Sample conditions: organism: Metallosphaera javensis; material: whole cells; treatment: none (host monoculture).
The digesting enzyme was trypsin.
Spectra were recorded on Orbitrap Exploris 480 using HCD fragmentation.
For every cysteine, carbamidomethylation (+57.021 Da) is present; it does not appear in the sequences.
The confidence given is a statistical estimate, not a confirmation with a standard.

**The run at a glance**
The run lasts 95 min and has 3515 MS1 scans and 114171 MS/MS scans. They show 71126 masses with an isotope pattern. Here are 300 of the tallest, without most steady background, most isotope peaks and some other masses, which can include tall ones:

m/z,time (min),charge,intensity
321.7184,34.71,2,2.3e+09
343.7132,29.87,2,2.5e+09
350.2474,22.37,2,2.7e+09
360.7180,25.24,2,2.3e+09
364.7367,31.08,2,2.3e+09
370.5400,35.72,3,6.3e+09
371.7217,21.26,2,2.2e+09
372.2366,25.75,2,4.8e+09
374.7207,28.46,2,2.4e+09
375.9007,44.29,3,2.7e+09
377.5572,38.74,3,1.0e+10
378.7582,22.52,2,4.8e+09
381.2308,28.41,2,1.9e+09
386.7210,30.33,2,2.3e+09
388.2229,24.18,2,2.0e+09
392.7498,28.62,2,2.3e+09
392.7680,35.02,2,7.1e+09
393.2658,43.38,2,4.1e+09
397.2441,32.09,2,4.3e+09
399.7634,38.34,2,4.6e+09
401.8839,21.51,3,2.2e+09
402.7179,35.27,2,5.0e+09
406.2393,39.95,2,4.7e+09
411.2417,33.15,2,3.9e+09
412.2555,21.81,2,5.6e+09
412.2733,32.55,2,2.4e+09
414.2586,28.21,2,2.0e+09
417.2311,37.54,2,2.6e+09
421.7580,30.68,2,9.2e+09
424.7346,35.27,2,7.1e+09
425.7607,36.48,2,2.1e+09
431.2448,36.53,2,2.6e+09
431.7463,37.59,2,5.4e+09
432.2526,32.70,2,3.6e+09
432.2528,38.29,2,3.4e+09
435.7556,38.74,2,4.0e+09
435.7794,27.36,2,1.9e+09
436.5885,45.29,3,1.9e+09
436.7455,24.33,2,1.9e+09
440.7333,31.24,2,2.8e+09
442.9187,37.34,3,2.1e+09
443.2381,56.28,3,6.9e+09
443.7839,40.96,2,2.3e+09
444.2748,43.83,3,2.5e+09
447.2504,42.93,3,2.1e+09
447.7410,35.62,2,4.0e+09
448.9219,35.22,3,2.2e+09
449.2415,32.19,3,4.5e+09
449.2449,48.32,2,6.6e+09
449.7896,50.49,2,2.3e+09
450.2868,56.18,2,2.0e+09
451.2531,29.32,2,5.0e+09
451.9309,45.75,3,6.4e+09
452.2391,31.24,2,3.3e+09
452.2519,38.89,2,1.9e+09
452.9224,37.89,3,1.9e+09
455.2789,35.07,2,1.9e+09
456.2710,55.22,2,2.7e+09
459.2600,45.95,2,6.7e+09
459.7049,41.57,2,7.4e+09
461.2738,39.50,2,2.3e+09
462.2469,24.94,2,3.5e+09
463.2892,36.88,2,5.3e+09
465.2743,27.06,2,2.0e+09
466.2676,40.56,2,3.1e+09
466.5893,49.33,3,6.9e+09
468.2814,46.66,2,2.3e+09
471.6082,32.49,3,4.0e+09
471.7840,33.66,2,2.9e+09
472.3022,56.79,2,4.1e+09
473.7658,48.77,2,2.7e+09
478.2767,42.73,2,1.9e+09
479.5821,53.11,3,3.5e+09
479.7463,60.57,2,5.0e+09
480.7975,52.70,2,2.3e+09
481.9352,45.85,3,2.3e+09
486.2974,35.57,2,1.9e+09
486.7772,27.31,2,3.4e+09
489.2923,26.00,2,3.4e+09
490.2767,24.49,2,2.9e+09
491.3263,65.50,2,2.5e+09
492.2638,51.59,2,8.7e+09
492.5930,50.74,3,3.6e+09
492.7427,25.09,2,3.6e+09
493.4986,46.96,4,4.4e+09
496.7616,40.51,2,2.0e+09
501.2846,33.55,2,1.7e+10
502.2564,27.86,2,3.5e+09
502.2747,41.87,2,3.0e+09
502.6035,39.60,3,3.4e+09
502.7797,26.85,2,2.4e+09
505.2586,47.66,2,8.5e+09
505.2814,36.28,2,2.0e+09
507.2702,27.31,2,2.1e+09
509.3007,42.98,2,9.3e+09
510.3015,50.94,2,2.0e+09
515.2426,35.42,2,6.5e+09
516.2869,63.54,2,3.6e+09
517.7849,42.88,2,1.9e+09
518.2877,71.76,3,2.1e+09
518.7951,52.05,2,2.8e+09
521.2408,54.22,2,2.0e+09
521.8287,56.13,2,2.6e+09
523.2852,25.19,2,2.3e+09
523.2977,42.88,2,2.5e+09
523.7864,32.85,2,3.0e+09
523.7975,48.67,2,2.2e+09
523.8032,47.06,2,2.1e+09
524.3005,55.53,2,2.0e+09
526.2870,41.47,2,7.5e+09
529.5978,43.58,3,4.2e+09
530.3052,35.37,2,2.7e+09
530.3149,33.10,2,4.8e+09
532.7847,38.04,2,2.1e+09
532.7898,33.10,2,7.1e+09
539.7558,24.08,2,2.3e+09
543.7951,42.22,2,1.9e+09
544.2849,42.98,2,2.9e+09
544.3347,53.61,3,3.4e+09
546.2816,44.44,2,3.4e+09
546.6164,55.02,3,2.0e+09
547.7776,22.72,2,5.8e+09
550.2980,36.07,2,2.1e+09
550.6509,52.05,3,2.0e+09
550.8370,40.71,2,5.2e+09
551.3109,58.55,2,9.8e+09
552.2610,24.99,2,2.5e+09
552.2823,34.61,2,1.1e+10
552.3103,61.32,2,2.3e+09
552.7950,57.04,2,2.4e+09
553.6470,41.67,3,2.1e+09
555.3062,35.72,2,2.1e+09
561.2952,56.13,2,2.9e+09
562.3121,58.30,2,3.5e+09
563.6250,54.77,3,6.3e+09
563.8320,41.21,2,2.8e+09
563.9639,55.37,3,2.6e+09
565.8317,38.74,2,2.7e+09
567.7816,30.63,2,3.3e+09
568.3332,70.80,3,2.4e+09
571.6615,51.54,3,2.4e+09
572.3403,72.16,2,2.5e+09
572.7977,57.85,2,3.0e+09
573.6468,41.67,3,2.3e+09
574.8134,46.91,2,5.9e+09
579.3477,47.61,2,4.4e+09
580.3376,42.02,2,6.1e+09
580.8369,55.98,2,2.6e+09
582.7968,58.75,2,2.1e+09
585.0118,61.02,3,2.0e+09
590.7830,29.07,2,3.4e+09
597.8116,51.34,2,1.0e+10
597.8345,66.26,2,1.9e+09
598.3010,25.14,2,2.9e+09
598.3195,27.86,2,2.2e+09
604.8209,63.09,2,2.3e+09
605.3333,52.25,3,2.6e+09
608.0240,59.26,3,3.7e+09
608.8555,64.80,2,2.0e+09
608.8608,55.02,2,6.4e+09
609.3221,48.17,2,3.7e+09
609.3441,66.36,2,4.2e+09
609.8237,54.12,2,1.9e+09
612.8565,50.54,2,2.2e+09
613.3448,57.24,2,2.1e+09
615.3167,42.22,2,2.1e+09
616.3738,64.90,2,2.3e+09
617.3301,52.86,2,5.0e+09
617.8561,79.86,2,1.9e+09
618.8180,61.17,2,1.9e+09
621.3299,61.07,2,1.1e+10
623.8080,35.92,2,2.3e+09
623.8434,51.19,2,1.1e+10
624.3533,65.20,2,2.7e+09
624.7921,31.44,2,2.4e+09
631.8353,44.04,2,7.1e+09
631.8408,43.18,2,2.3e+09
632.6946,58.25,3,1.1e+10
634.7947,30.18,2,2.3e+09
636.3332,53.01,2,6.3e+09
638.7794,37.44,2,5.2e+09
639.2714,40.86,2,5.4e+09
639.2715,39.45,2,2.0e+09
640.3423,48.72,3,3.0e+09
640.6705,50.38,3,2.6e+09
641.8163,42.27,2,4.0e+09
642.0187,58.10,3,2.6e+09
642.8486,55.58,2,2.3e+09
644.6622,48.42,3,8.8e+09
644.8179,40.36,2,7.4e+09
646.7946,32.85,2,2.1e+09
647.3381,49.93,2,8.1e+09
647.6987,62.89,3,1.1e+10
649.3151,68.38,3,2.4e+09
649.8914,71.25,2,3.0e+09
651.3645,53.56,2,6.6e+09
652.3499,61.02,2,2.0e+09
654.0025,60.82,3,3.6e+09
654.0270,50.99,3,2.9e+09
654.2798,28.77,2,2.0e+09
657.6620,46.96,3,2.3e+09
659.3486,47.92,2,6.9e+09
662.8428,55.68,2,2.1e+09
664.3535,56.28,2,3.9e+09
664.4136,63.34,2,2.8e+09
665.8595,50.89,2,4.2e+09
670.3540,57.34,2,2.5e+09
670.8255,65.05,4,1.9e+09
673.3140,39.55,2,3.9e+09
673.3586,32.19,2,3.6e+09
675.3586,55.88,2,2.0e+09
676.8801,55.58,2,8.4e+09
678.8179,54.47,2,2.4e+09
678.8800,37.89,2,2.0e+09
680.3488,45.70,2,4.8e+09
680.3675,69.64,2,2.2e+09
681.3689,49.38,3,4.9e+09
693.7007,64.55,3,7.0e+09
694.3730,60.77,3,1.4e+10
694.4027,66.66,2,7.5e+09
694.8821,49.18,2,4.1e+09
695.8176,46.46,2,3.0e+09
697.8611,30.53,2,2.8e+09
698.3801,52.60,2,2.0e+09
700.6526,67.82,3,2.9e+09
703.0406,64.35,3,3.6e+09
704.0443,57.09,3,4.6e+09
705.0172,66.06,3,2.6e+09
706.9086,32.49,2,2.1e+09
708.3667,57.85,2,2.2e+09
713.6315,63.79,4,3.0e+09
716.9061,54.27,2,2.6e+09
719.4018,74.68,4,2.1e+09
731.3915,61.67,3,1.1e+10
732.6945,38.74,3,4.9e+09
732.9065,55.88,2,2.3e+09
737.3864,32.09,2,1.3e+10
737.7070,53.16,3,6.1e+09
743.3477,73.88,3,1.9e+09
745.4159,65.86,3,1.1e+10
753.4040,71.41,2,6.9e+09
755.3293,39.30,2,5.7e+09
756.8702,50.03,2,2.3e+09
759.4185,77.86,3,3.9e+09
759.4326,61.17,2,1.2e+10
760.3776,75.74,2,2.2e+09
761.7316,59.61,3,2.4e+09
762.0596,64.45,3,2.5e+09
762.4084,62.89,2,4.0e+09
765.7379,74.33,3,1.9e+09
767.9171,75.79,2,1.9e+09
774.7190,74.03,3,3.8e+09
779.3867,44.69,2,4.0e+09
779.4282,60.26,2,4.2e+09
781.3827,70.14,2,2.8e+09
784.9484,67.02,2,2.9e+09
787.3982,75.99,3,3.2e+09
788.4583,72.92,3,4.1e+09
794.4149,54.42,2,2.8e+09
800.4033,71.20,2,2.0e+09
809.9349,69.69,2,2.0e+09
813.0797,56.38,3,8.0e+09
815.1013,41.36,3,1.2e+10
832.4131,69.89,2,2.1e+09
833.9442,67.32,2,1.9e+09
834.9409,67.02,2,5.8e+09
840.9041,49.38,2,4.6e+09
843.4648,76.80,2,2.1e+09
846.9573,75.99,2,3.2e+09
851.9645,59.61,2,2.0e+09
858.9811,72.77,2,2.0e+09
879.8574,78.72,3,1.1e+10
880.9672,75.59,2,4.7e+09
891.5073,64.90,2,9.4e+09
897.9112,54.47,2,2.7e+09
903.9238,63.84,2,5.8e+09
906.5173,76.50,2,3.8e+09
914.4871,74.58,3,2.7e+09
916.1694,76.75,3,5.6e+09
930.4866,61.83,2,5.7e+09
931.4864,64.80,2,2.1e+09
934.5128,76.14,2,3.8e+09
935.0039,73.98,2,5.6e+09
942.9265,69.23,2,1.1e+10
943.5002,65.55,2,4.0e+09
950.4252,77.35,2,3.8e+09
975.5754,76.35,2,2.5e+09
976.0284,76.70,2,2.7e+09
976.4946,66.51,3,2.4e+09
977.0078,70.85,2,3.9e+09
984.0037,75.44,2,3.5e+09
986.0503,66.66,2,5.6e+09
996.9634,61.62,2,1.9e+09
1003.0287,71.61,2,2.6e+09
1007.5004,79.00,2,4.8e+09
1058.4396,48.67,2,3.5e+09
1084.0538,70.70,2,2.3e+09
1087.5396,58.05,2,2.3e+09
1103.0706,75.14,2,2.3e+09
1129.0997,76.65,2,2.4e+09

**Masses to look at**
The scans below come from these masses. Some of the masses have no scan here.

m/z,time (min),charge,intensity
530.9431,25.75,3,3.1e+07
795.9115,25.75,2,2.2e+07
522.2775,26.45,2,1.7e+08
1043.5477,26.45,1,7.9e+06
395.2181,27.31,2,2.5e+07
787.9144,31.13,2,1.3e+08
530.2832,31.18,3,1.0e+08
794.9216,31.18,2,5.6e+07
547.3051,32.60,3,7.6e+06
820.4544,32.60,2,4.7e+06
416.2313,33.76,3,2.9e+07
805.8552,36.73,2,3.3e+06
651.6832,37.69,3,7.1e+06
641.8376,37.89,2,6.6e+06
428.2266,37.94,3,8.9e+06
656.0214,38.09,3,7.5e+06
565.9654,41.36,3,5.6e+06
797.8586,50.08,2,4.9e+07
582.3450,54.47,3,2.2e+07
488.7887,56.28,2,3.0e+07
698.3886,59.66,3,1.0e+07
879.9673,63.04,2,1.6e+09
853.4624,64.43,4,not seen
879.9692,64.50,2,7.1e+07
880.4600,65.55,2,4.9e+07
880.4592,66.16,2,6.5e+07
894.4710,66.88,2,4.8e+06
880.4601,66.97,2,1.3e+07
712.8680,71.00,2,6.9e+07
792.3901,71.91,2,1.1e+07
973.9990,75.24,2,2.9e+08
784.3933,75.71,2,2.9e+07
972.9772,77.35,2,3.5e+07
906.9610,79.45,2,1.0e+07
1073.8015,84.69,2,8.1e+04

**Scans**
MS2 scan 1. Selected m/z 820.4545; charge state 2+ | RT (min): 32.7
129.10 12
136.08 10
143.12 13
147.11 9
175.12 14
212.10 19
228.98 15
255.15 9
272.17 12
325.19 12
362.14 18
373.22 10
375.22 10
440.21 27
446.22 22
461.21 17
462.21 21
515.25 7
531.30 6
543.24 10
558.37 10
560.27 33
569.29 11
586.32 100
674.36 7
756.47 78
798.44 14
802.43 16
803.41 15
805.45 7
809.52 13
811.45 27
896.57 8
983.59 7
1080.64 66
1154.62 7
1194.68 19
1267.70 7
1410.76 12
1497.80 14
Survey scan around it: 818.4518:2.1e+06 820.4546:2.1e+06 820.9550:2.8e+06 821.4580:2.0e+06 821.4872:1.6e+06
Best candidate: K[Methyl]SSENPSSPILITPR
Certainty: 90%
Close rivals: nothing close
Annotation: 175.12 -> y1; 212.10 -> internal NP; 255.15 -> y2-NH3; 272.17 -> y2; 373.22 -> y3; 446.22 -> b4; 543.24 -> b5-NH3; 560.27 -> b5; 569.29 -> b11-NH3++; 809.52 -> y7; 811.45 -> parent-H2O++; 896.57 -> y8; 983.59 -> y9; 1080.64 -> y10; 1154.62 -> b11; 1194.68 -> y11; 1267.70 -> b12; 1410.76 -> y13; 1497.80 -> y14

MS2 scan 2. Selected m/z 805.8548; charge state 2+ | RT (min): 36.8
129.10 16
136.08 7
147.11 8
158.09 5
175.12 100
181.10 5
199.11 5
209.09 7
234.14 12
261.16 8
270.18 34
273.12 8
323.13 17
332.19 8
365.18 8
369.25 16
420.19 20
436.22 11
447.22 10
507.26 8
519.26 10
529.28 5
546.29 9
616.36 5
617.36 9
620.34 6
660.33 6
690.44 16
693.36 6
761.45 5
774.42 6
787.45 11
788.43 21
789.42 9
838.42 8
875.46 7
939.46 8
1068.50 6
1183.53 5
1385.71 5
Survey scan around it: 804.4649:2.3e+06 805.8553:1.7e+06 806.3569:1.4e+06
Best candidate: EPNSDETAM[Oxidation]LAAMSK
Certainty: 99%
Close rivals: nothing close
Annotation: 129.10 -> y1-H2O; 147.11 -> y1; 199.11 -> a2; 209.09 -> b2-H2O; 234.14 -> y2; 323.13 -> b3-H2O; 365.18 -> y3; 436.22 -> y4; 507.26 -> y5; 620.34 -> y6; 774.42 -> y8-CH4SO; 838.42 -> y8; 875.46 -> y9-CH4SO; 939.46 -> y9; 1068.50 -> y10; 1183.53 -> y11

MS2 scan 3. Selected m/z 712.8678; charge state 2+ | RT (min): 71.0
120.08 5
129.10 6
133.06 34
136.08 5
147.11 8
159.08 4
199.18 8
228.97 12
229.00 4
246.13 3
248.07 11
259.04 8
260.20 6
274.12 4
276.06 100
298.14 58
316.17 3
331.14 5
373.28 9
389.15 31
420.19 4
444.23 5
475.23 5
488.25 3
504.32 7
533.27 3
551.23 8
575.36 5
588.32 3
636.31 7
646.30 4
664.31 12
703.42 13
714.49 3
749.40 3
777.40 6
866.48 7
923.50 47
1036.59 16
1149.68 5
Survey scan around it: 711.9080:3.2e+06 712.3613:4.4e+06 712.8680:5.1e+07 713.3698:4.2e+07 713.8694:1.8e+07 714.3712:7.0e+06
Best candidate: DCLIGYGAAMLIK
Certainty: 99%
Close rivals: nothing close
Annotation: 129.10 -> y1-H2O; 136.08 -> immonium Y; 147.11 -> y1; 246.13 -> internal CL-CO; 248.07 -> a2; 260.20 -> y2; 274.12 -> internal CL; 276.06 -> b2; 316.17 -> internal AML; 331.14 -> internal GAAM; 373.28 -> y3; 389.15 -> b3; 444.23 -> internal CLIG; 504.32 -> y4; 575.36 -> y5; 703.42 -> y7; 866.48 -> y8; 923.50 -> y9; 1036.59 -> y10; 1149.68 -> y11

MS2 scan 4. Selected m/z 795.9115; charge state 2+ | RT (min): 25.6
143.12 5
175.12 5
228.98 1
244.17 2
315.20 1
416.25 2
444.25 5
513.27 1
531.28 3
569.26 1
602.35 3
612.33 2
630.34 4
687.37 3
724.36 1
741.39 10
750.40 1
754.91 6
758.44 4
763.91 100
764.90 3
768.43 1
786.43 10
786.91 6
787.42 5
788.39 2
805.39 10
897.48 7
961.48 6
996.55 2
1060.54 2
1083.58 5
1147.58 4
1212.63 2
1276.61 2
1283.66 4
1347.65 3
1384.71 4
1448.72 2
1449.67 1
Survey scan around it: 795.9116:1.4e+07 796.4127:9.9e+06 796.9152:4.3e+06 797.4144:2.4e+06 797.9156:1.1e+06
Best candidate: K[Methyl]TAESVGVPM[Oxidation]SVAER
Certainty: 90%
Close rivals: nothing close
Annotation: 175.12 -> y1; 244.17 -> b2; 315.20 -> b3; 416.25 -> a4; 444.25 -> b4; 513.27 -> b5-H2O; 531.28 -> b5; 602.35 -> a6; 612.33 -> b6-H2O; 630.34 -> b6; 687.37 -> b7; 741.39 -> y7-CH4SO; 758.44 -> a8; 763.91 -> parent-CH4SO++; 768.43 -> b8-H2O; 786.43 -> b8; 786.91 -> parent-H2O++; 805.39 -> y7; 897.48 -> y9-CH4SO; 961.48 -> y9; 996.55 -> y10-CH4SO; 1060.54 -> y10; 1083.58 -> y11-CH4SO; 1147.58 -> y11; 1212.63 -> y12-CH4SO; 1276.61 -> y12; 1283.66 -> y13-CH4SO; 1347.65 -> y13; 1384.71 -> y14-CH4SO; 1448.72 -> y14

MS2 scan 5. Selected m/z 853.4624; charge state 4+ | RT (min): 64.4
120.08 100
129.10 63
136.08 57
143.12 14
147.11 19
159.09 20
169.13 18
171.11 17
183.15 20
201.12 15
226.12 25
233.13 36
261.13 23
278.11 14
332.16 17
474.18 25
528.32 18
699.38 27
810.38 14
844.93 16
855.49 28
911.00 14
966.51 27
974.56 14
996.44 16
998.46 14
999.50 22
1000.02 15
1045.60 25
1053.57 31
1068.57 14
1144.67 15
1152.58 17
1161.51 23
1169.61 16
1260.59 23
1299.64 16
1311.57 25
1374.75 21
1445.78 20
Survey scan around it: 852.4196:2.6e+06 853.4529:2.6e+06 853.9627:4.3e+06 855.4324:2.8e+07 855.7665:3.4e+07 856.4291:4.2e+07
Best candidate: LAQILEK[Methyl]YFNLENPQITVTQPEKPELNAR
Certainty: 25%
Close rivals: LAQILE[Methyl]KYFNLENPQITVTQPEKPELNAR [5%]; LAQILEKYFNLE[Methyl]NPQITVTQPEKPELNAR [5%]
Annotation (best match): 120.08 -> immonium F; 136.08 -> immonium Y; 699.38 -> y6; 911.00 -> y16++; 1053.57 -> y9

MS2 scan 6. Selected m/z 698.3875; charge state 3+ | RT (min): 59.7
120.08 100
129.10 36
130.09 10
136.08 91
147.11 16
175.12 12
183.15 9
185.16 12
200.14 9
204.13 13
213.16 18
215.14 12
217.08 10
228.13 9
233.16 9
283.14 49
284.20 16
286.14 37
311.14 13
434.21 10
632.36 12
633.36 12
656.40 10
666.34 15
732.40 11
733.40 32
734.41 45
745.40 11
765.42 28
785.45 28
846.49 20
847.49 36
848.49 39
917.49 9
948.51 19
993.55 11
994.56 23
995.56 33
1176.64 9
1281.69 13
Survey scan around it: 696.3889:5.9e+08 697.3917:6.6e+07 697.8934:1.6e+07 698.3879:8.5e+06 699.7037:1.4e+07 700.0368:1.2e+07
Best candidate: KVVISELSGTSNLVNYLEK
Certainty: 60%
Close rivals: nothing close
Annotation: 129.10 -> y1-H2O; 130.09 -> y1-NH3; 136.08 -> immonium Y; 147.11 -> y1; 656.40 -> b6; 666.34 -> y5; 765.42 -> y6

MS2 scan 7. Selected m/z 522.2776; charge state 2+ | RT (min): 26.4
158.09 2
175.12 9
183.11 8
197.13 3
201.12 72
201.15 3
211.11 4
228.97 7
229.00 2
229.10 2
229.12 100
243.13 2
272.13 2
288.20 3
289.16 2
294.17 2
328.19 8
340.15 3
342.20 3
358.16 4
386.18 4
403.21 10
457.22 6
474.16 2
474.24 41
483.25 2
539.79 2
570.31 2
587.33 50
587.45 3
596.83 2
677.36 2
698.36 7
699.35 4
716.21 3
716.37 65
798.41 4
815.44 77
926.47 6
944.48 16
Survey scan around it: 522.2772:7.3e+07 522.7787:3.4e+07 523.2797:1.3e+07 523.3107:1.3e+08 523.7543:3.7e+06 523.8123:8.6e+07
Best candidate: VEVEIANNR
Certainty: 99%
Close rivals: nothing close
Annotation: 158.09 -> y1-NH3; 175.12 -> y1; 201.12 -> a2; 211.11 -> b2-H2O; 229.12 -> b2; 243.13 -> internal EI; 272.13 -> y2-NH3; 289.16 -> y2; 294.17 -> y5++; 328.19 -> b3; 340.15 -> internal EVE-H2O; 342.20 -> internal VEI; 358.16 -> internal EVE; 386.18 -> y3-NH3; 403.21 -> y3; 474.24 -> y4; 570.31 -> b5; 587.33 -> y5; 698.36 -> y6-H2O; 699.35 -> y6-NH3; 716.37 -> y6; 798.41 -> y7-NH3; 815.44 -> y7; 926.47 -> y8-H2O; 944.48 -> y8

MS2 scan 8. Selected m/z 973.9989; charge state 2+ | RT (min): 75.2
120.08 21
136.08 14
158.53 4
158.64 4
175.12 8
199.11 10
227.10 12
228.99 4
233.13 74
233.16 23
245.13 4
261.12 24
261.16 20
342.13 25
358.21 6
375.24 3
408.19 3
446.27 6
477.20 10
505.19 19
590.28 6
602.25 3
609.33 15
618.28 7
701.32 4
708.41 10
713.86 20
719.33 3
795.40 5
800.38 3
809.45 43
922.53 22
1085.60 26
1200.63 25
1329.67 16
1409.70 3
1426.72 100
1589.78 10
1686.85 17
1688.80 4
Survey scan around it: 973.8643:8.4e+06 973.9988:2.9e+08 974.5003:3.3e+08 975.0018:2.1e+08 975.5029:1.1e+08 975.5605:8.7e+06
Best candidate: LFPYPEDYITVYASLR
Certainty: 99%
Close rivals: nothing close
Annotation: 120.08 -> immonium F; 136.08 -> immonium Y; 175.12 -> y1; 199.11 -> internal PE-CO; 227.10 -> internal PE; 233.13 -> internal PY-CO; 233.16 -> a2; 245.13 -> internal FP; 261.12 -> internal PY; 261.16 -> b2; 342.13 -> internal PED; 358.21 -> b3; 375.24 -> y3; 408.19 -> internal FPY; 446.27 -> y4; 505.19 -> internal YPED; 602.25 -> internal PYPED; 609.33 -> y5; 618.28 -> internal PEDYI; 708.41 -> y6; 713.86 -> y12++; 719.33 -> internal PEDYIT; 795.40 -> y13++; 809.45 -> y7; 922.53 -> y8; 1085.60 -> y9; 1200.63 -> y10; 1329.67 -> y11; 1409.70 -> y12-NH3; 1426.72 -> y12; 1589.78 -> y13; 1686.85 -> y14

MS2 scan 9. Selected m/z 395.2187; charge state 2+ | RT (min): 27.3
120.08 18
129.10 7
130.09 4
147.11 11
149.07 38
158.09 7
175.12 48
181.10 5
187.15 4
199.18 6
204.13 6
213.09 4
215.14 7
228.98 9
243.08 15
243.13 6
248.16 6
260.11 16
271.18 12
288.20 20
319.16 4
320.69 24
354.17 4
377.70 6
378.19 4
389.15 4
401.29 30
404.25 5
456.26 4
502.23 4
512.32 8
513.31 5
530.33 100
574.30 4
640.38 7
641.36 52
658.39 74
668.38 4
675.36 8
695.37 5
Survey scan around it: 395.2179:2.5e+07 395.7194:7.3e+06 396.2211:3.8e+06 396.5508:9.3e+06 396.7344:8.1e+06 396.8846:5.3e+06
Best candidate: no reliable match

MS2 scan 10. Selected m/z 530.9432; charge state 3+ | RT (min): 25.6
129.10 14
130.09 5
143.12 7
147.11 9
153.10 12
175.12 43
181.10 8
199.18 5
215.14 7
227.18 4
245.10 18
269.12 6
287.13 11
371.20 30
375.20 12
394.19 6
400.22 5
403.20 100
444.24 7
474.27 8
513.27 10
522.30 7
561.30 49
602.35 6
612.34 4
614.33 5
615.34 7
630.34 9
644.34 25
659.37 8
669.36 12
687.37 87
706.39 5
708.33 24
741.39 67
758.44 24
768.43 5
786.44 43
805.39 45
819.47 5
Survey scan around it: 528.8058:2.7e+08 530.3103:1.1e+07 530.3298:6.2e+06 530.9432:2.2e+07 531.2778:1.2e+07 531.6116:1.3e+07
Best candidate: KTAE[Methyl]SVGVPM[Oxidation]SVAER
Certainty: 50%
Close rivals: K[Methyl]TAESVGVPM[Oxidation]SVAER [35%]
Annotation (best match): 175.12 -> y1; 245.10 -> internal PM[Oxidation]; 287.13 -> y2-NH3; 371.20 -> y7-CH4SO++; 375.20 -> y3; 394.19 -> y7-H2O++; 403.20 -> y7++; 444.24 -> b4; 474.27 -> y4; 513.27 -> b5-H2O; 561.30 -> y5; 602.35 -> a6; 612.34 -> b6-H2O; 630.34 -> b6; 644.34 -> b13++; 659.37 -> a7; 669.36 -> b7-H2O; 687.37 -> b7; 708.33 -> y6; 741.39 -> y7-CH4SO; 758.44 -> a8; 768.43 -> b8-H2O; 786.44 -> b8; 805.39 -> y7

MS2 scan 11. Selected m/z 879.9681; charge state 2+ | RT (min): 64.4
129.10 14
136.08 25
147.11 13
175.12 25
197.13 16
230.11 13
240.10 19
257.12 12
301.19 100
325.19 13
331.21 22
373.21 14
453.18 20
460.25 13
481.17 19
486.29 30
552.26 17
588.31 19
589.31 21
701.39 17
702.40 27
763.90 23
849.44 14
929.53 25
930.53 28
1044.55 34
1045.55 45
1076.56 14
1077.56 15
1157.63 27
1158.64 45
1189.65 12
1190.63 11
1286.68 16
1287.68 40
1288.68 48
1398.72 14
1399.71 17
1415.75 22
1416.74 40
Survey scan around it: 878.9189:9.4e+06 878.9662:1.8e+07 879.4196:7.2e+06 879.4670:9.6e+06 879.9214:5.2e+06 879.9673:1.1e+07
Best candidate: EVNNLINIYAEPELK
Certainty: 90%
Close rivals: nothing close
Annotation: 129.10 -> y1-H2O; 136.08 -> immonium Y; 147.11 -> y1; 486.29 -> y4; 849.44 -> y7; 1076.56 -> y9; 1077.56 -> y9 M+1; 1189.65 -> y10

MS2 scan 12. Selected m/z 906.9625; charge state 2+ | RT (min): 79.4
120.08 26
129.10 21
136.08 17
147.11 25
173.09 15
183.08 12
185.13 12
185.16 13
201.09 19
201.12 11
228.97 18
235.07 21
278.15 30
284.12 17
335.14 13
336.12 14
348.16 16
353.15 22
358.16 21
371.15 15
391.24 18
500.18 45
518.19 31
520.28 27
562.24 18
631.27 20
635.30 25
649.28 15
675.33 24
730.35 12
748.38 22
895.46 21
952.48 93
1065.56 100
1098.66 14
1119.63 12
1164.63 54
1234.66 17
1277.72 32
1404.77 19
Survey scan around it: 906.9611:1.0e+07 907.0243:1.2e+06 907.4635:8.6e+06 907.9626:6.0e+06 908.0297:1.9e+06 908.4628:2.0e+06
Best candidate: EATSM[Oxidation]LVLGFIDEIMK
Certainty: 99%
Close rivals: nothing close
Annotation: 120.08 -> immonium F; 129.10 -> y1-H2O; 147.11 -> y1; 173.09 -> a2; 183.08 -> b2-H2O; 201.09 -> b2; 235.07 -> internal SM[Oxidation]; 278.15 -> y2; 284.12 -> b3-H2O; 336.12 -> internal TSM[Oxidation]; 348.16 -> internal SM[Oxidation]L; 358.16 -> internal IDE; 371.15 -> b4-H2O; 391.24 -> y3; 518.19 -> b5-H2O; 520.28 -> y4; 631.27 -> b6-H2O; 635.30 -> y5; 649.28 -> b6; 730.35 -> b7-H2O; 748.38 -> y6; 895.46 -> y7; 952.48 -> y8; 1065.56 -> y9; 1164.63 -> y10; 1277.72 -> y11

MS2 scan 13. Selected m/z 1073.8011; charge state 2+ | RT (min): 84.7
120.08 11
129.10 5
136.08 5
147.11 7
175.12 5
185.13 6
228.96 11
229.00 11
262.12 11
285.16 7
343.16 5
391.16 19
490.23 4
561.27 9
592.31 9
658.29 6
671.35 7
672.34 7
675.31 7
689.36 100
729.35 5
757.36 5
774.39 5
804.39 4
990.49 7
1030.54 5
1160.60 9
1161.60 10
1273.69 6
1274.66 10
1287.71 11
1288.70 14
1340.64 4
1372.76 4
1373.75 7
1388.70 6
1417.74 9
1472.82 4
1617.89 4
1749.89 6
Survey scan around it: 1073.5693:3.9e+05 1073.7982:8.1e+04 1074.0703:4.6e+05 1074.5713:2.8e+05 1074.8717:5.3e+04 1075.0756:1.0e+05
Best candidate: no peptide assigned
Some peaks fit a peptide that may have been co-isolated: FNEVNAVVLGISVDPPFSNK, charge 2, m/z 1073.57; its peaks: 147.11 -> y1; 262.12 -> b2; 391.16 -> b3; 490.23 -> b4; 592.31 -> y5; 675.31 -> b6; 689.36 -> y6; 804.39 -> y7; 990.49 -> y9; 1160.60 -> y11; 1273.69 -> y12; 1372.76 -> y13

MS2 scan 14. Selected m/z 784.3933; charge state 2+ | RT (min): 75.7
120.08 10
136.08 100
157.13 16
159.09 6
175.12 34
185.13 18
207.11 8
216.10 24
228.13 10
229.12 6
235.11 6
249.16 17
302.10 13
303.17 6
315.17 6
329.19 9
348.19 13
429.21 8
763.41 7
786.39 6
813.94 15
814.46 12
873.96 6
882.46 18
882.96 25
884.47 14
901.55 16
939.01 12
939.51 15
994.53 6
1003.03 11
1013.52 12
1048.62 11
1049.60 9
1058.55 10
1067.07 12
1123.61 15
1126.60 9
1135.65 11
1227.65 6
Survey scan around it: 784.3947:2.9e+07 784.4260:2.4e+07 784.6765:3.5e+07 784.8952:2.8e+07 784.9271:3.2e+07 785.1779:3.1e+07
Best candidate: GEDMSFSGLLTAALR
Certainty: 90%
Close rivals: nothing close
Annotation: 120.08 -> immonium F; 175.12 -> y1; 302.10 -> b3; 901.55 -> y9; 1048.62 -> y10; 1135.65 -> y11

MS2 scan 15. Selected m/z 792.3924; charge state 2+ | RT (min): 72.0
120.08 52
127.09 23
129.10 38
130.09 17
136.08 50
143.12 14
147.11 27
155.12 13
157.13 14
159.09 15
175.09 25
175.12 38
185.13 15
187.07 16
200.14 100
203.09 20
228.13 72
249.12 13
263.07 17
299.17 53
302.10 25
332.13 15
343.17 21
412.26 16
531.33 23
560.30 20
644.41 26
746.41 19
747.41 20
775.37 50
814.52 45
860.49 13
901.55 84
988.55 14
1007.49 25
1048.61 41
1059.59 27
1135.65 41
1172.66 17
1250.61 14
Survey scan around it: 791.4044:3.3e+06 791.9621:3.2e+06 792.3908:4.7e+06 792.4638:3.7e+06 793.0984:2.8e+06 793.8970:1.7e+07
Relative to scan 14, the neutral mass is about 16.00 Da heavier. Recurring here: that scan's b3, y1, y9, y10 and y11.
Best candidate: GEDM[Oxidation]SFSGLLTAALR
Certainty: 99%
Close rivals: nothing close
Annotation: 120.08 -> immonium F; 175.12 -> y1; 187.07 -> b2; 302.10 -> b3; 531.33 -> y5; 644.41 -> y6; 814.52 -> y8; 901.55 -> y9; 1048.61 -> y10; 1135.65 -> y11
Probably co-isolated: NIALLAQISVGINEK, charge 2, m/z 791.96; its peaks: 147.11 -> y1; 228.13 -> b2; 299.17 -> b3; 412.26 -> b4; 560.30 -> y5; 746.41 -> y7

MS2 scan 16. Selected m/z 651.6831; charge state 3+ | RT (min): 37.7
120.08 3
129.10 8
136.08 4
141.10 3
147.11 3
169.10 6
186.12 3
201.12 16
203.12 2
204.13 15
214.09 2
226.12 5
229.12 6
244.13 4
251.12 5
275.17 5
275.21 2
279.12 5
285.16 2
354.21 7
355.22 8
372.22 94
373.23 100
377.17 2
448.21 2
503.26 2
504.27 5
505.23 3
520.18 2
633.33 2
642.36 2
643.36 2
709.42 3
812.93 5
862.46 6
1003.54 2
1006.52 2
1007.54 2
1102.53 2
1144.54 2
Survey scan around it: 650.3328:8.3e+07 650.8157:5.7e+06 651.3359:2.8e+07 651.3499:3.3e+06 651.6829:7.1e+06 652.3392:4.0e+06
Best candidate: DLVTVREDDTVYTAVKK isolated at M+1
Certainty: 90%
Close rivals: nothing close
Annotation: 129.10 -> y1-H2O; 136.08 -> immonium Y; 147.11 -> y1; 201.12 -> a2; 229.12 -> b2; 275.21 -> y2; 355.22 -> y6++; 504.27 -> y9-NH3++; 709.42 -> y6; 812.93 -> y14++; 862.46 -> y15++; 1007.54 -> y9-NH3; 1144.54 -> b10

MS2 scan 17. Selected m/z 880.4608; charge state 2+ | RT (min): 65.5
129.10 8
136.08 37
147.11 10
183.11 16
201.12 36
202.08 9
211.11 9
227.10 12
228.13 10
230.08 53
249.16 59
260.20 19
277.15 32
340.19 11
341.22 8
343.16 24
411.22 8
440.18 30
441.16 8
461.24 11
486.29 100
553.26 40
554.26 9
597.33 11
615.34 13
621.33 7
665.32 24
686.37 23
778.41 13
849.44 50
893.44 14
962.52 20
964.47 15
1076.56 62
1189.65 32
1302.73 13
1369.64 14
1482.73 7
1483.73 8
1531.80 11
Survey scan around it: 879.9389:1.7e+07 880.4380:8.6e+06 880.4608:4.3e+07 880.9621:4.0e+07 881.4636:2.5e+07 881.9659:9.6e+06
Compared with scan 11, this peptide measures about 0.99 Da heavier. The peaks in common include scan 11's y1, y4, y7, y9 and y10.
Best candidate: EVNN[Deamidated]LINIYAEPELK
Certainty: 95%
Close rivals: EVN[Deamidated]NLINIYAEPELK [5%]
Annotation (best match): 129.10 -> y1-H2O; 136.08 -> immonium Y; 147.11 -> y1; 201.12 -> a2; 202.08 -> internal NN[Deamidated]-CO; 211.11 -> b2-H2O; 227.10 -> internal EP; 228.13 -> internal IN; 230.08 -> internal NN[Deamidated]; 249.16 -> internal IY-CO; 260.20 -> y2; 277.15 -> internal IY; 340.19 -> internal PEL; 341.22 -> internal LIN; 343.16 -> b3; 440.18 -> b4-H2O; 441.16 -> b4-NH3; 486.29 -> y4; 553.26 -> b5-H2O; 597.33 -> y5-H2O; 615.34 -> y5; 686.37 -> y6; 849.44 -> y7; 962.52 -> y8; 1076.56 -> y9; 1189.65 -> y10; 1302.73 -> y11; 1531.80 -> y13

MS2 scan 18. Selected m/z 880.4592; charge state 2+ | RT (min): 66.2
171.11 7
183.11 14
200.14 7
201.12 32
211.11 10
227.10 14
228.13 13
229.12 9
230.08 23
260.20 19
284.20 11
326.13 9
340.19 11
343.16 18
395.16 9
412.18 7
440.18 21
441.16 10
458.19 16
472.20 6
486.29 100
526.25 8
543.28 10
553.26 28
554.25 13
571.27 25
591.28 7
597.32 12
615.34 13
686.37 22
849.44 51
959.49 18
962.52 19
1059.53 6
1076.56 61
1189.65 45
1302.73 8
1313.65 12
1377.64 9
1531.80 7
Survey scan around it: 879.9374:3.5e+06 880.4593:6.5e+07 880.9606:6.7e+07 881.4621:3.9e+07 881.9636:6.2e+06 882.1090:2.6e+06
Same precursor as scan 17. Recurring here: scan 17's y5, y6, y7, y8, y9, y10, y11 and y13.
Best candidate: EVNN[Deamidated]LINIYAEPELK
Certainty: 60%
Close rivals: EVN[Deamidated]NLINIYAEPELK [35%]
Annotation (best match): 200.14 -> internal IN-CO; 201.12 -> a2; 211.11 -> b2-H2O; 227.10 -> internal EP; 228.13 -> internal IN; 229.12 -> b2; 230.08 -> internal NN[Deamidated]; 260.20 -> y2; 326.13 -> b3-NH3; 340.19 -> internal PEL; 343.16 -> b3; 440.18 -> b4-H2O; 441.16 -> b4-NH3; 458.19 -> b4; 486.29 -> y4; 543.28 -> a5; 553.26 -> b5-H2O; 554.25 -> b5-NH3; 571.27 -> b5; 597.32 -> y5-H2O; 615.34 -> y5; 686.37 -> y6; 849.44 -> y7; 962.52 -> y8; 1059.53 -> y9-NH3; 1076.56 -> y9; 1189.65 -> y10; 1302.73 -> y11; 1531.80 -> y13

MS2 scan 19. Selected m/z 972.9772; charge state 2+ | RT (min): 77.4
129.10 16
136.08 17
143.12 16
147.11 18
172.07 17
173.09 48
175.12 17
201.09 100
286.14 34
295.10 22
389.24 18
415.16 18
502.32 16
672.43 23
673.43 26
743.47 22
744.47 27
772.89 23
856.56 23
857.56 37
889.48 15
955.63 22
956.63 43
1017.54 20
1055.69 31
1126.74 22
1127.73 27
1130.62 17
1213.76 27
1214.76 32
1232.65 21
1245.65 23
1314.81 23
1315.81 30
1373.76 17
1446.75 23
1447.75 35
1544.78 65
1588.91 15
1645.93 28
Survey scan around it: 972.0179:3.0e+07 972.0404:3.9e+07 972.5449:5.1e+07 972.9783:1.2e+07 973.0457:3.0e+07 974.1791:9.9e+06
Best candidate: unknown

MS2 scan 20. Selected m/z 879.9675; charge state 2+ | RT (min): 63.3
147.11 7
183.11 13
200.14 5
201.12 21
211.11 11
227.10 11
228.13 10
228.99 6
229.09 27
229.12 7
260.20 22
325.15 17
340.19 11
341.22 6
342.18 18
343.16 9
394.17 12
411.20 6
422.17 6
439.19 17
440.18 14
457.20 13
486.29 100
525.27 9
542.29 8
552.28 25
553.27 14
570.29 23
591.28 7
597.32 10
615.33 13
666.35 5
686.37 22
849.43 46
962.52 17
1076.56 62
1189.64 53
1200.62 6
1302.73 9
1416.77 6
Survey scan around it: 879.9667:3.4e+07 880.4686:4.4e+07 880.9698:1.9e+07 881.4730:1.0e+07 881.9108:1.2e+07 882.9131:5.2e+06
The same precursor as scan 11. Shared peaks include that scan's y1, y4, y7, y9 and y10.
Best candidate: EVNNLINIYAEPELK
Certainty: 99%
Close rivals: nothing close
Annotation: 147.11 -> y1; 200.14 -> internal NL-CO; 201.12 -> a2; 211.11 -> b2-H2O; 227.10 -> internal EP; 228.13 -> internal NL; 229.09 -> internal NN; 229.12 -> b2; 260.20 -> y2; 325.15 -> b3-H2O; 340.19 -> internal PEL; 341.22 -> internal NLI; 342.18 -> internal NNL; 343.16 -> b3; 439.19 -> b4-H2O; 440.18 -> b4-NH3; 457.20 -> b4; 486.29 -> y4; 542.29 -> a5; 552.28 -> b5-H2O; 553.27 -> b5-NH3; 570.29 -> b5; 597.32 -> y5-H2O; 615.33 -> y5; 666.35 -> b6-NH3; 686.37 -> y6; 849.43 -> y7; 962.52 -> y8; 1076.56 -> y9; 1189.64 -> y10; 1302.73 -> y11; 1416.77 -> y12

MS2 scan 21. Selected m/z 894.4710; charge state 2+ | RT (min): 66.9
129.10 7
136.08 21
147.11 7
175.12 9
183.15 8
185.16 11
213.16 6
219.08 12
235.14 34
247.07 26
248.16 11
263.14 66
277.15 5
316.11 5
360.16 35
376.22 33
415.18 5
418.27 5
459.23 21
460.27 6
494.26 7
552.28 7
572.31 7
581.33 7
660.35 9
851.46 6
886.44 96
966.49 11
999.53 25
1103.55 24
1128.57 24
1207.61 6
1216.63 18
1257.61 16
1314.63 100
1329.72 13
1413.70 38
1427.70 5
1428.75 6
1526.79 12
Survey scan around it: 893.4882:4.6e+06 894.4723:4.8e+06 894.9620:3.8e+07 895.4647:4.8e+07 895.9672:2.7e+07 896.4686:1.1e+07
Best candidate: DMLVILHDNGVYGLTK
Certainty: 99%
Close rivals: nothing close
Annotation: 129.10 -> y1-H2O; 136.08 -> immonium Y; 147.11 -> y1; 219.08 -> a2; 247.07 -> b2; 248.16 -> y2; 360.16 -> b3; 418.27 -> y4; 459.23 -> b4; 552.28 -> y10++; 572.31 -> b5; 581.33 -> y5; 851.46 -> y8; 966.49 -> y9; 1103.55 -> y10; 1207.61 -> b11; 1216.63 -> y11; 1329.72 -> y12; 1427.70 -> b13

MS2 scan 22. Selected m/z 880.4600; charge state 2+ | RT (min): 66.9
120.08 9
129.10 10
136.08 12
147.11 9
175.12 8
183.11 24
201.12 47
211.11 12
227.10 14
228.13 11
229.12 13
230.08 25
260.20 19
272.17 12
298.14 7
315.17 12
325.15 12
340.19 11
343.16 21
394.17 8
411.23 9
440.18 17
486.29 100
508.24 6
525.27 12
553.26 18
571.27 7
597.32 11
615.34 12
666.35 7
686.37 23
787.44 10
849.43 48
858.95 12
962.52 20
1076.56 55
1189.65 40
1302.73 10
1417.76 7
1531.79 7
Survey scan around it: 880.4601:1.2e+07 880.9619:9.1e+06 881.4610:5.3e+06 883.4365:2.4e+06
The same precursor as scan 17. Shared peaks include scan 17's y5, y6, y7, y8, y9, y10, y11 and y13.
Best candidate: EVNN[Deamidated]LINIYAEPELK
Certainty: 99%
Close rivals: nothing close
Annotation: 129.10 -> y1-H2O; 136.08 -> immonium Y; 147.11 -> y1; 201.12 -> a2; 211.11 -> b2-H2O; 227.10 -> internal EP; 228.13 -> internal IN; 229.12 -> b2; 230.08 -> internal NN[Deamidated]; 260.20 -> y2; 298.14 -> internal AEP; 315.17 -> a3; 325.15 -> b3-H2O; 340.19 -> internal PEL; 343.16 -> b3; 440.18 -> b4-H2O; 486.29 -> y4; 553.26 -> b5-H2O; 571.27 -> b5; 597.32 -> y5-H2O; 615.34 -> y5; 666.35 -> b6-H2O; 686.37 -> y6; 849.43 -> y7; 962.52 -> y8; 1076.56 -> y9; 1189.65 -> y10; 1302.73 -> y11; 1417.76 -> y12; 1531.79 -> y13

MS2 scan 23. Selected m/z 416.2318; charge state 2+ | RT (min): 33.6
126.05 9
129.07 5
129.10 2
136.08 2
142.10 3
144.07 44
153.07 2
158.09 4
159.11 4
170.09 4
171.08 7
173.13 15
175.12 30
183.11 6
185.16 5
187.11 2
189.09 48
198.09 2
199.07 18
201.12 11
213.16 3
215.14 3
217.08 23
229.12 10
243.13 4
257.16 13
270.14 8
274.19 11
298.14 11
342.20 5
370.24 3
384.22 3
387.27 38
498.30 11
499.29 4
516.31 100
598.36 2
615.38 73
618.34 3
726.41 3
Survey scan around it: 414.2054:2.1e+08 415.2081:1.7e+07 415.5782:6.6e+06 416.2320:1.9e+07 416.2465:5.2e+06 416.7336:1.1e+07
Best candidate: DTVEIVR
Certainty: 99%
Close rivals: nothing close
Annotation: 158.09 -> y1-NH3; 173.13 -> internal TV-CO; 175.12 -> y1; 183.11 -> internal TV-H2O; 185.16 -> internal IV-CO; 189.09 -> a2; 199.07 -> b2-H2O; 201.12 -> internal TV; 213.16 -> internal IV; 215.14 -> internal EI-CO; 217.08 -> b2; 229.12 -> internal VE; 243.13 -> internal EI; 257.16 -> y2-NH3; 274.19 -> y2; 298.14 -> b3-H2O; 342.20 -> internal VEI; 370.24 -> y3-NH3; 387.27 -> y3; 498.30 -> y4-H2O; 516.31 -> y4; 598.36 -> y5-NH3; 615.38 -> y5

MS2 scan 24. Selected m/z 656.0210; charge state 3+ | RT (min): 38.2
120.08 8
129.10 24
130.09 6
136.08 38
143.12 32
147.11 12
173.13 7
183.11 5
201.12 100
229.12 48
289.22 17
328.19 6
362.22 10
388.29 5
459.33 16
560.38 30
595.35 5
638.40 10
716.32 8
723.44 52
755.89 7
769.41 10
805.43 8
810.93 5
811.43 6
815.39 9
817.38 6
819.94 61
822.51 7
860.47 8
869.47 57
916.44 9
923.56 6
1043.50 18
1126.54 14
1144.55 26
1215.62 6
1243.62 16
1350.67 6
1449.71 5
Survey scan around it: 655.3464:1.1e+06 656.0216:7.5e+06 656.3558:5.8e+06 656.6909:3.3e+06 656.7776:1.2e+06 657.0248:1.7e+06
Best candidate: DLVTVREDDTVYTAVK[Methyl]K
Certainty: 90%
Close rivals: nothing close
Annotation: 129.10 -> y1-H2O; 130.09 -> y1-NH3; 136.08 -> immonium Y; 147.11 -> y1; 201.12 -> a2; 229.12 -> b2; 289.22 -> y2; 328.19 -> b3; 362.22 -> y6++; 388.29 -> y3; 459.33 -> y4; 560.38 -> y5; 723.44 -> y6; 769.41 -> y13++; 810.93 -> y14-H2O++; 811.43 -> y14-NH3++; 819.94 -> y14++; 822.51 -> y7; 860.47 -> y15-H2O++; 869.47 -> y15++; 923.56 -> y8; 1043.50 -> b9; 1126.54 -> b10-H2O; 1144.55 -> b10; 1215.62 -> a11; 1243.62 -> b11

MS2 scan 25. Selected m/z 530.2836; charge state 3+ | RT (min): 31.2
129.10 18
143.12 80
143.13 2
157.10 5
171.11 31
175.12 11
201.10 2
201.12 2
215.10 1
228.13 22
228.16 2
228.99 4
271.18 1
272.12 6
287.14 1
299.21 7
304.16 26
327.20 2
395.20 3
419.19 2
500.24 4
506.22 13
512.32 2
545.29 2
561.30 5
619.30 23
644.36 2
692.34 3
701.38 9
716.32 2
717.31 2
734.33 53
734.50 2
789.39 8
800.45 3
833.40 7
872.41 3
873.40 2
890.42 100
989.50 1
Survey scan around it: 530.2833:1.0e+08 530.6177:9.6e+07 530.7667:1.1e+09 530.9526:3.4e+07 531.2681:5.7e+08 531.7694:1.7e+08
Best candidate: K[Methyl]TAE[Methyl]SVGVPMSVAER
Certainty: 85%
Close rivals: nothing close
Annotation: 175.12 -> y1; 287.14 -> y2-NH3; 304.16 -> y2; 395.20 -> y7++; 545.29 -> b5; 561.30 -> y5; 644.36 -> b6; 692.34 -> y6; 701.38 -> b7; 789.39 -> y7; 800.45 -> b8

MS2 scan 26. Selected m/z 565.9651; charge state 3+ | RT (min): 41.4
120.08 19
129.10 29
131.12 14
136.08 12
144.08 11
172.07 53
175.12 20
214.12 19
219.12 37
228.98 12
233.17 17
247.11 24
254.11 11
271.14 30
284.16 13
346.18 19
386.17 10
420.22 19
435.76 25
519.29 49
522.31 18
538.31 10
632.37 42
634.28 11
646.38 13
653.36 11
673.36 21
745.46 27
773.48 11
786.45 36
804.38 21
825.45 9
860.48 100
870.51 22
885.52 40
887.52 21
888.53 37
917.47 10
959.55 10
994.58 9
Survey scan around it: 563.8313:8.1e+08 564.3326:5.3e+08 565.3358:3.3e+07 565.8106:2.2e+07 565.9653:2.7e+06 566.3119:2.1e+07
Best candidate: STILTSGPNTAMPHLR
Certainty: 80%
Close rivals: nothing close
Annotation: 175.12 -> y1; 284.16 -> b3-H2O; 522.31 -> y4; 653.36 -> y5; 825.45 -> y7

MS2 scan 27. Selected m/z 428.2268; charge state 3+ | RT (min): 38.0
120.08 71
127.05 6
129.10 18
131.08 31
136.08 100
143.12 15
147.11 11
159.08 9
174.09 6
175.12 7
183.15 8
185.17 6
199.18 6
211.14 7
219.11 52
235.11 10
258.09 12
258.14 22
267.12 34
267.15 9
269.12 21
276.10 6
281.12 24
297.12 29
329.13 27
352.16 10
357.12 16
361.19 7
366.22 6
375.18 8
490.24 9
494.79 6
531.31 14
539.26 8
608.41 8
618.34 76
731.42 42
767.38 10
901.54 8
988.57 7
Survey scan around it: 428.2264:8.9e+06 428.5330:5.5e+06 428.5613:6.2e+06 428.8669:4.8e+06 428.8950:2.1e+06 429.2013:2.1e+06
Best candidate: YMSGLISMKPR
Certainty: 99%
Close rivals: nothing close
Annotation: 136.08 -> immonium Y; 175.12 -> y1; 258.09 -> internal MSG-H2O; 258.14 -> internal SGL; 267.12 -> a2; 276.10 -> internal MSG; 366.22 -> y6++; 494.79 -> y9++; 531.31 -> y4; 618.34 -> y5; 731.42 -> y6; 901.54 -> y8; 988.57 -> y9

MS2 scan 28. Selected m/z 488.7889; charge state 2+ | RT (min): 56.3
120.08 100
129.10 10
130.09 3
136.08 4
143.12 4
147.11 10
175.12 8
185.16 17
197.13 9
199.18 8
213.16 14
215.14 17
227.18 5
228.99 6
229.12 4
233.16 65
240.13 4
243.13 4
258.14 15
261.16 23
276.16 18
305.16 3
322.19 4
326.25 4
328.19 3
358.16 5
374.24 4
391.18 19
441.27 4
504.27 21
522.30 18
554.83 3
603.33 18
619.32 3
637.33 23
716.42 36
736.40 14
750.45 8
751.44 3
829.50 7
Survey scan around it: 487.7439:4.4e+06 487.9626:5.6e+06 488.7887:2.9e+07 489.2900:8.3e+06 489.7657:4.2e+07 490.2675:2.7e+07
Best candidate: no confident match

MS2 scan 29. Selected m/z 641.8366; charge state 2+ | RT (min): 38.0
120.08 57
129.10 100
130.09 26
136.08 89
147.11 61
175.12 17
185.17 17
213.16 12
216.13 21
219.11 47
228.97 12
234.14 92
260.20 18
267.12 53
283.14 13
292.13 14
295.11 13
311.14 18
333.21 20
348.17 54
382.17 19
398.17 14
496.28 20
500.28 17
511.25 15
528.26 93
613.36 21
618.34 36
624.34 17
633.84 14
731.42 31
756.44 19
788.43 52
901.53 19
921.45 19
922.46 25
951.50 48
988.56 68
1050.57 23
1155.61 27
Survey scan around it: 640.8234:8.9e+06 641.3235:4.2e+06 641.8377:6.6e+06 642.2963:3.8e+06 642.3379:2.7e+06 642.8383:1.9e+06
The same neutral mass as scan 27, in a different charge state and at about the same time. The peaks in common include that scan's y1, y5, y6, y8 and y9.
Best candidate: YMSGLISMKPR
Certainty: 99%
Close rivals: nothing close
Annotation: 136.08 -> immonium Y; 175.12 -> y1; 267.12 -> a2; 295.11 -> b2; 618.34 -> y5; 731.42 -> y6; 901.53 -> y8; 988.56 -> y9
Probably co-isolated: KGDNIIFYVSK, charge 2, m/z 642.35; its peaks: 147.11 -> y1; 234.14 -> y2; 333.21 -> y3; 496.28 -> y4; 788.43 -> b7; 951.50 -> b8; 1050.57 -> b9

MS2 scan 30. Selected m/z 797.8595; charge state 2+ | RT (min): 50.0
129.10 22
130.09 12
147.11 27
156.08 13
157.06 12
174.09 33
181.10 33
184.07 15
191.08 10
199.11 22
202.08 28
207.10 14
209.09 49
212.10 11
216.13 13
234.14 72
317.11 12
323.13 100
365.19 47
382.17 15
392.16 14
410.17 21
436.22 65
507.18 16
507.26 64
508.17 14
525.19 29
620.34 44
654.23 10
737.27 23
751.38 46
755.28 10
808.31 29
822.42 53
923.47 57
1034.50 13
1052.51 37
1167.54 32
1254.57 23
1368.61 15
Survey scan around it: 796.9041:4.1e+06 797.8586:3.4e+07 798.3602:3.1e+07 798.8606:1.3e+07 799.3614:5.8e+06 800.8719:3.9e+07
Against scan 2, the neutral mass is about 15.99 Da lighter. Shared peaks include that scan's y1, y2, y3, y4, y5 and y6. Moved by the same mass: scan 2's y8 to 822.42, y9 to 923.47, y10 to 1052.51, y11 to 1167.54.
Best candidate: EPNSDETAMLAAMSK
Certainty: 99%
Close rivals: nothing close
Annotation: 129.10 -> y1-H2O; 130.09 -> y1-NH3; 147.11 -> y1; 174.09 -> internal NS-CO; 184.07 -> internal NS-H2O; 199.11 -> a2; 202.08 -> internal NS; 209.09 -> b2-H2O; 212.10 -> internal PN; 216.13 -> y2-H2O; 234.14 -> y2; 317.11 -> internal NSD; 323.13 -> b3-H2O; 365.19 -> y3; 410.17 -> b4-H2O; 436.22 -> y4; 507.26 -> y5; 525.19 -> b5-H2O; 620.34 -> y6; 654.23 -> b6-H2O; 751.38 -> y7; 755.28 -> b7-H2O; 822.42 -> y8; 923.47 -> y9; 1034.50 -> y10-H2O; 1052.51 -> y10; 1167.54 -> y11; 1254.57 -> y12; 1368.61 -> y13

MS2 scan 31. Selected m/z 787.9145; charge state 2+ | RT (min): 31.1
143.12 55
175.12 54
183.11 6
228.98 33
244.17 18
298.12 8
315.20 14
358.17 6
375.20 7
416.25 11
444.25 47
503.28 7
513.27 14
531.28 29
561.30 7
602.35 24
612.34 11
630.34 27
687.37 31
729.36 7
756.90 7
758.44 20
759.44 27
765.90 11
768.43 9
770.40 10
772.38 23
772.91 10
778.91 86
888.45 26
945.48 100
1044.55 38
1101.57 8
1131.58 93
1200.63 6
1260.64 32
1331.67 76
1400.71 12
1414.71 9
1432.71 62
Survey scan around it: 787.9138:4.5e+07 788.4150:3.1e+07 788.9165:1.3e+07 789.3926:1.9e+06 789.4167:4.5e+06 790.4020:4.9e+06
Relative to scan 25, this peptide measures about 14.01 Da lighter. Recurring here: that scan's y1 and y5. Moved by the same mass: that scan's b5 to 531.28, b6 to 630.34, b7 to 687.37.
Best candidate: K[Methyl]TAESVGVPMSVAER
Certainty: 90%
Close rivals: nothing close
Annotation: 175.12 -> y1; 244.17 -> b2; 315.20 -> b3; 358.17 -> y3-NH3; 375.20 -> y3; 416.25 -> a4; 444.25 -> b4; 503.28 -> a5; 513.27 -> b5-H2O; 531.28 -> b5; 561.30 -> y5; 602.35 -> a6; 612.34 -> b6-H2O; 630.34 -> b6; 687.37 -> b7; 768.43 -> b8-H2O; 778.91 -> parent-H2O++; 888.45 -> y8; 945.48 -> y9; 1044.55 -> y10; 1101.57 -> b11; 1131.58 -> y11; 1200.63 -> b12; 1260.64 -> y12; 1331.67 -> y13; 1400.71 -> b14; 1414.71 -> y14-H2O; 1432.71 -> y14

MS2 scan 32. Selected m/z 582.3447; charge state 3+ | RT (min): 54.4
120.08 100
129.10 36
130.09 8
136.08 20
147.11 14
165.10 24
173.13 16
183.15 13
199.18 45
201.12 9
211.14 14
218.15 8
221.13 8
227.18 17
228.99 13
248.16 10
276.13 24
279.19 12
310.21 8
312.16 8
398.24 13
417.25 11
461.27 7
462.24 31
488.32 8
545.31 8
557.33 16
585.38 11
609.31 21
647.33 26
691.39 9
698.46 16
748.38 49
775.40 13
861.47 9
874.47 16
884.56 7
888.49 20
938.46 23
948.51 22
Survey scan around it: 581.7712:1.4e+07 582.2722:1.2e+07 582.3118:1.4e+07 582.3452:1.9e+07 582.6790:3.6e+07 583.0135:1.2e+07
Best candidate: VKFIPIVSITGENVTK
Certainty: 99%
Close rivals: nothing close
Annotation: 120.08 -> immonium F; 129.10 -> y1-H2O; 130.09 -> y1-NH3; 147.11 -> y1; 173.13 -> internal SI-CO; 201.12 -> internal SI; 211.14 -> b2-NH3; 248.16 -> y2; 310.21 -> internal PIV; 461.27 -> y4; 488.32 -> b4; 585.38 -> b5; 647.33 -> y6; 691.39 -> b13-NH3++; 698.46 -> b6; 748.38 -> y7; 861.47 -> y8; 884.56 -> b8; 948.51 -> y9

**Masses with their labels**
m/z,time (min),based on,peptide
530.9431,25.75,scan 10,KTAE[Methyl]SVGVPM[Oxidation]SVAER (only a guess)
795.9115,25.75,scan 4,K[Methyl]TAESVGVPM[Oxidation]SVAER
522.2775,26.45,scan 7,VEVEIANNR
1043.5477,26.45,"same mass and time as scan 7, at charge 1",VEVEIANNR
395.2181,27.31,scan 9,unknown
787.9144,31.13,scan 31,K[Methyl]TAESVGVPMSVAER
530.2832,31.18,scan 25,K[Methyl]TAE[Methyl]SVGVPMSVAER
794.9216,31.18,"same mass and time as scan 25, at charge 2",K[Methyl]TAE[Methyl]SVGVPMSVAER
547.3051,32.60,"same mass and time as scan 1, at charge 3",K[Methyl]SSENPSSPILITPR
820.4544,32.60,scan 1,K[Methyl]SSENPSSPILITPR
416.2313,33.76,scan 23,DTVEIVR
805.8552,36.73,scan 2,EPNSDETAM[Oxidation]LAAMSK
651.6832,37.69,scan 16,DLVTVREDDTVYTAVKK isolated at M+1
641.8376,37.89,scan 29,YMSGLISMKPR
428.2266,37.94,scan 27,YMSGLISMKPR
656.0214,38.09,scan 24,DLVTVREDDTVYTAVK[Methyl]K
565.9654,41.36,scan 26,STILTSGPNTAMPHLR (uncertain)
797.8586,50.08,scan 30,EPNSDETAMLAAMSK
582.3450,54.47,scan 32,VKFIPIVSITGENVTK
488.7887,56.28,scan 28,unknown
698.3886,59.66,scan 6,KVVISELSGTSNLVNYLEK (uncertain)
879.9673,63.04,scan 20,EVNNLINIYAEPELK
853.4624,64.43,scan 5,LAQILEK[Methyl]YFNLENPQITVTQPEKPELNAR (only a guess)
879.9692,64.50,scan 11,EVNNLINIYAEPELK
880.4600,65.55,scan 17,EVNN[Deamidated]LINIYAEPELK (site uncertain)
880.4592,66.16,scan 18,EVNN[Deamidated]LINIYAEPELK (site uncertain)
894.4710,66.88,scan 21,DMLVILHDNGVYGLTK
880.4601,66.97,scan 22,EVNN[Deamidated]LINIYAEPELK
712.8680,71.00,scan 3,DCLIGYGAAMLIK
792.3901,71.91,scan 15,GEDM[Oxidation]SFSGLLTAALR
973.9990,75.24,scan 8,LFPYPEDYITVYASLR
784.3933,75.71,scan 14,GEDMSFSGLLTAALR
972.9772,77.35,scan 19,unknown
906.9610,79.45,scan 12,EATSM[Oxidation]LVLGFIDEIMK
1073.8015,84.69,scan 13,unknown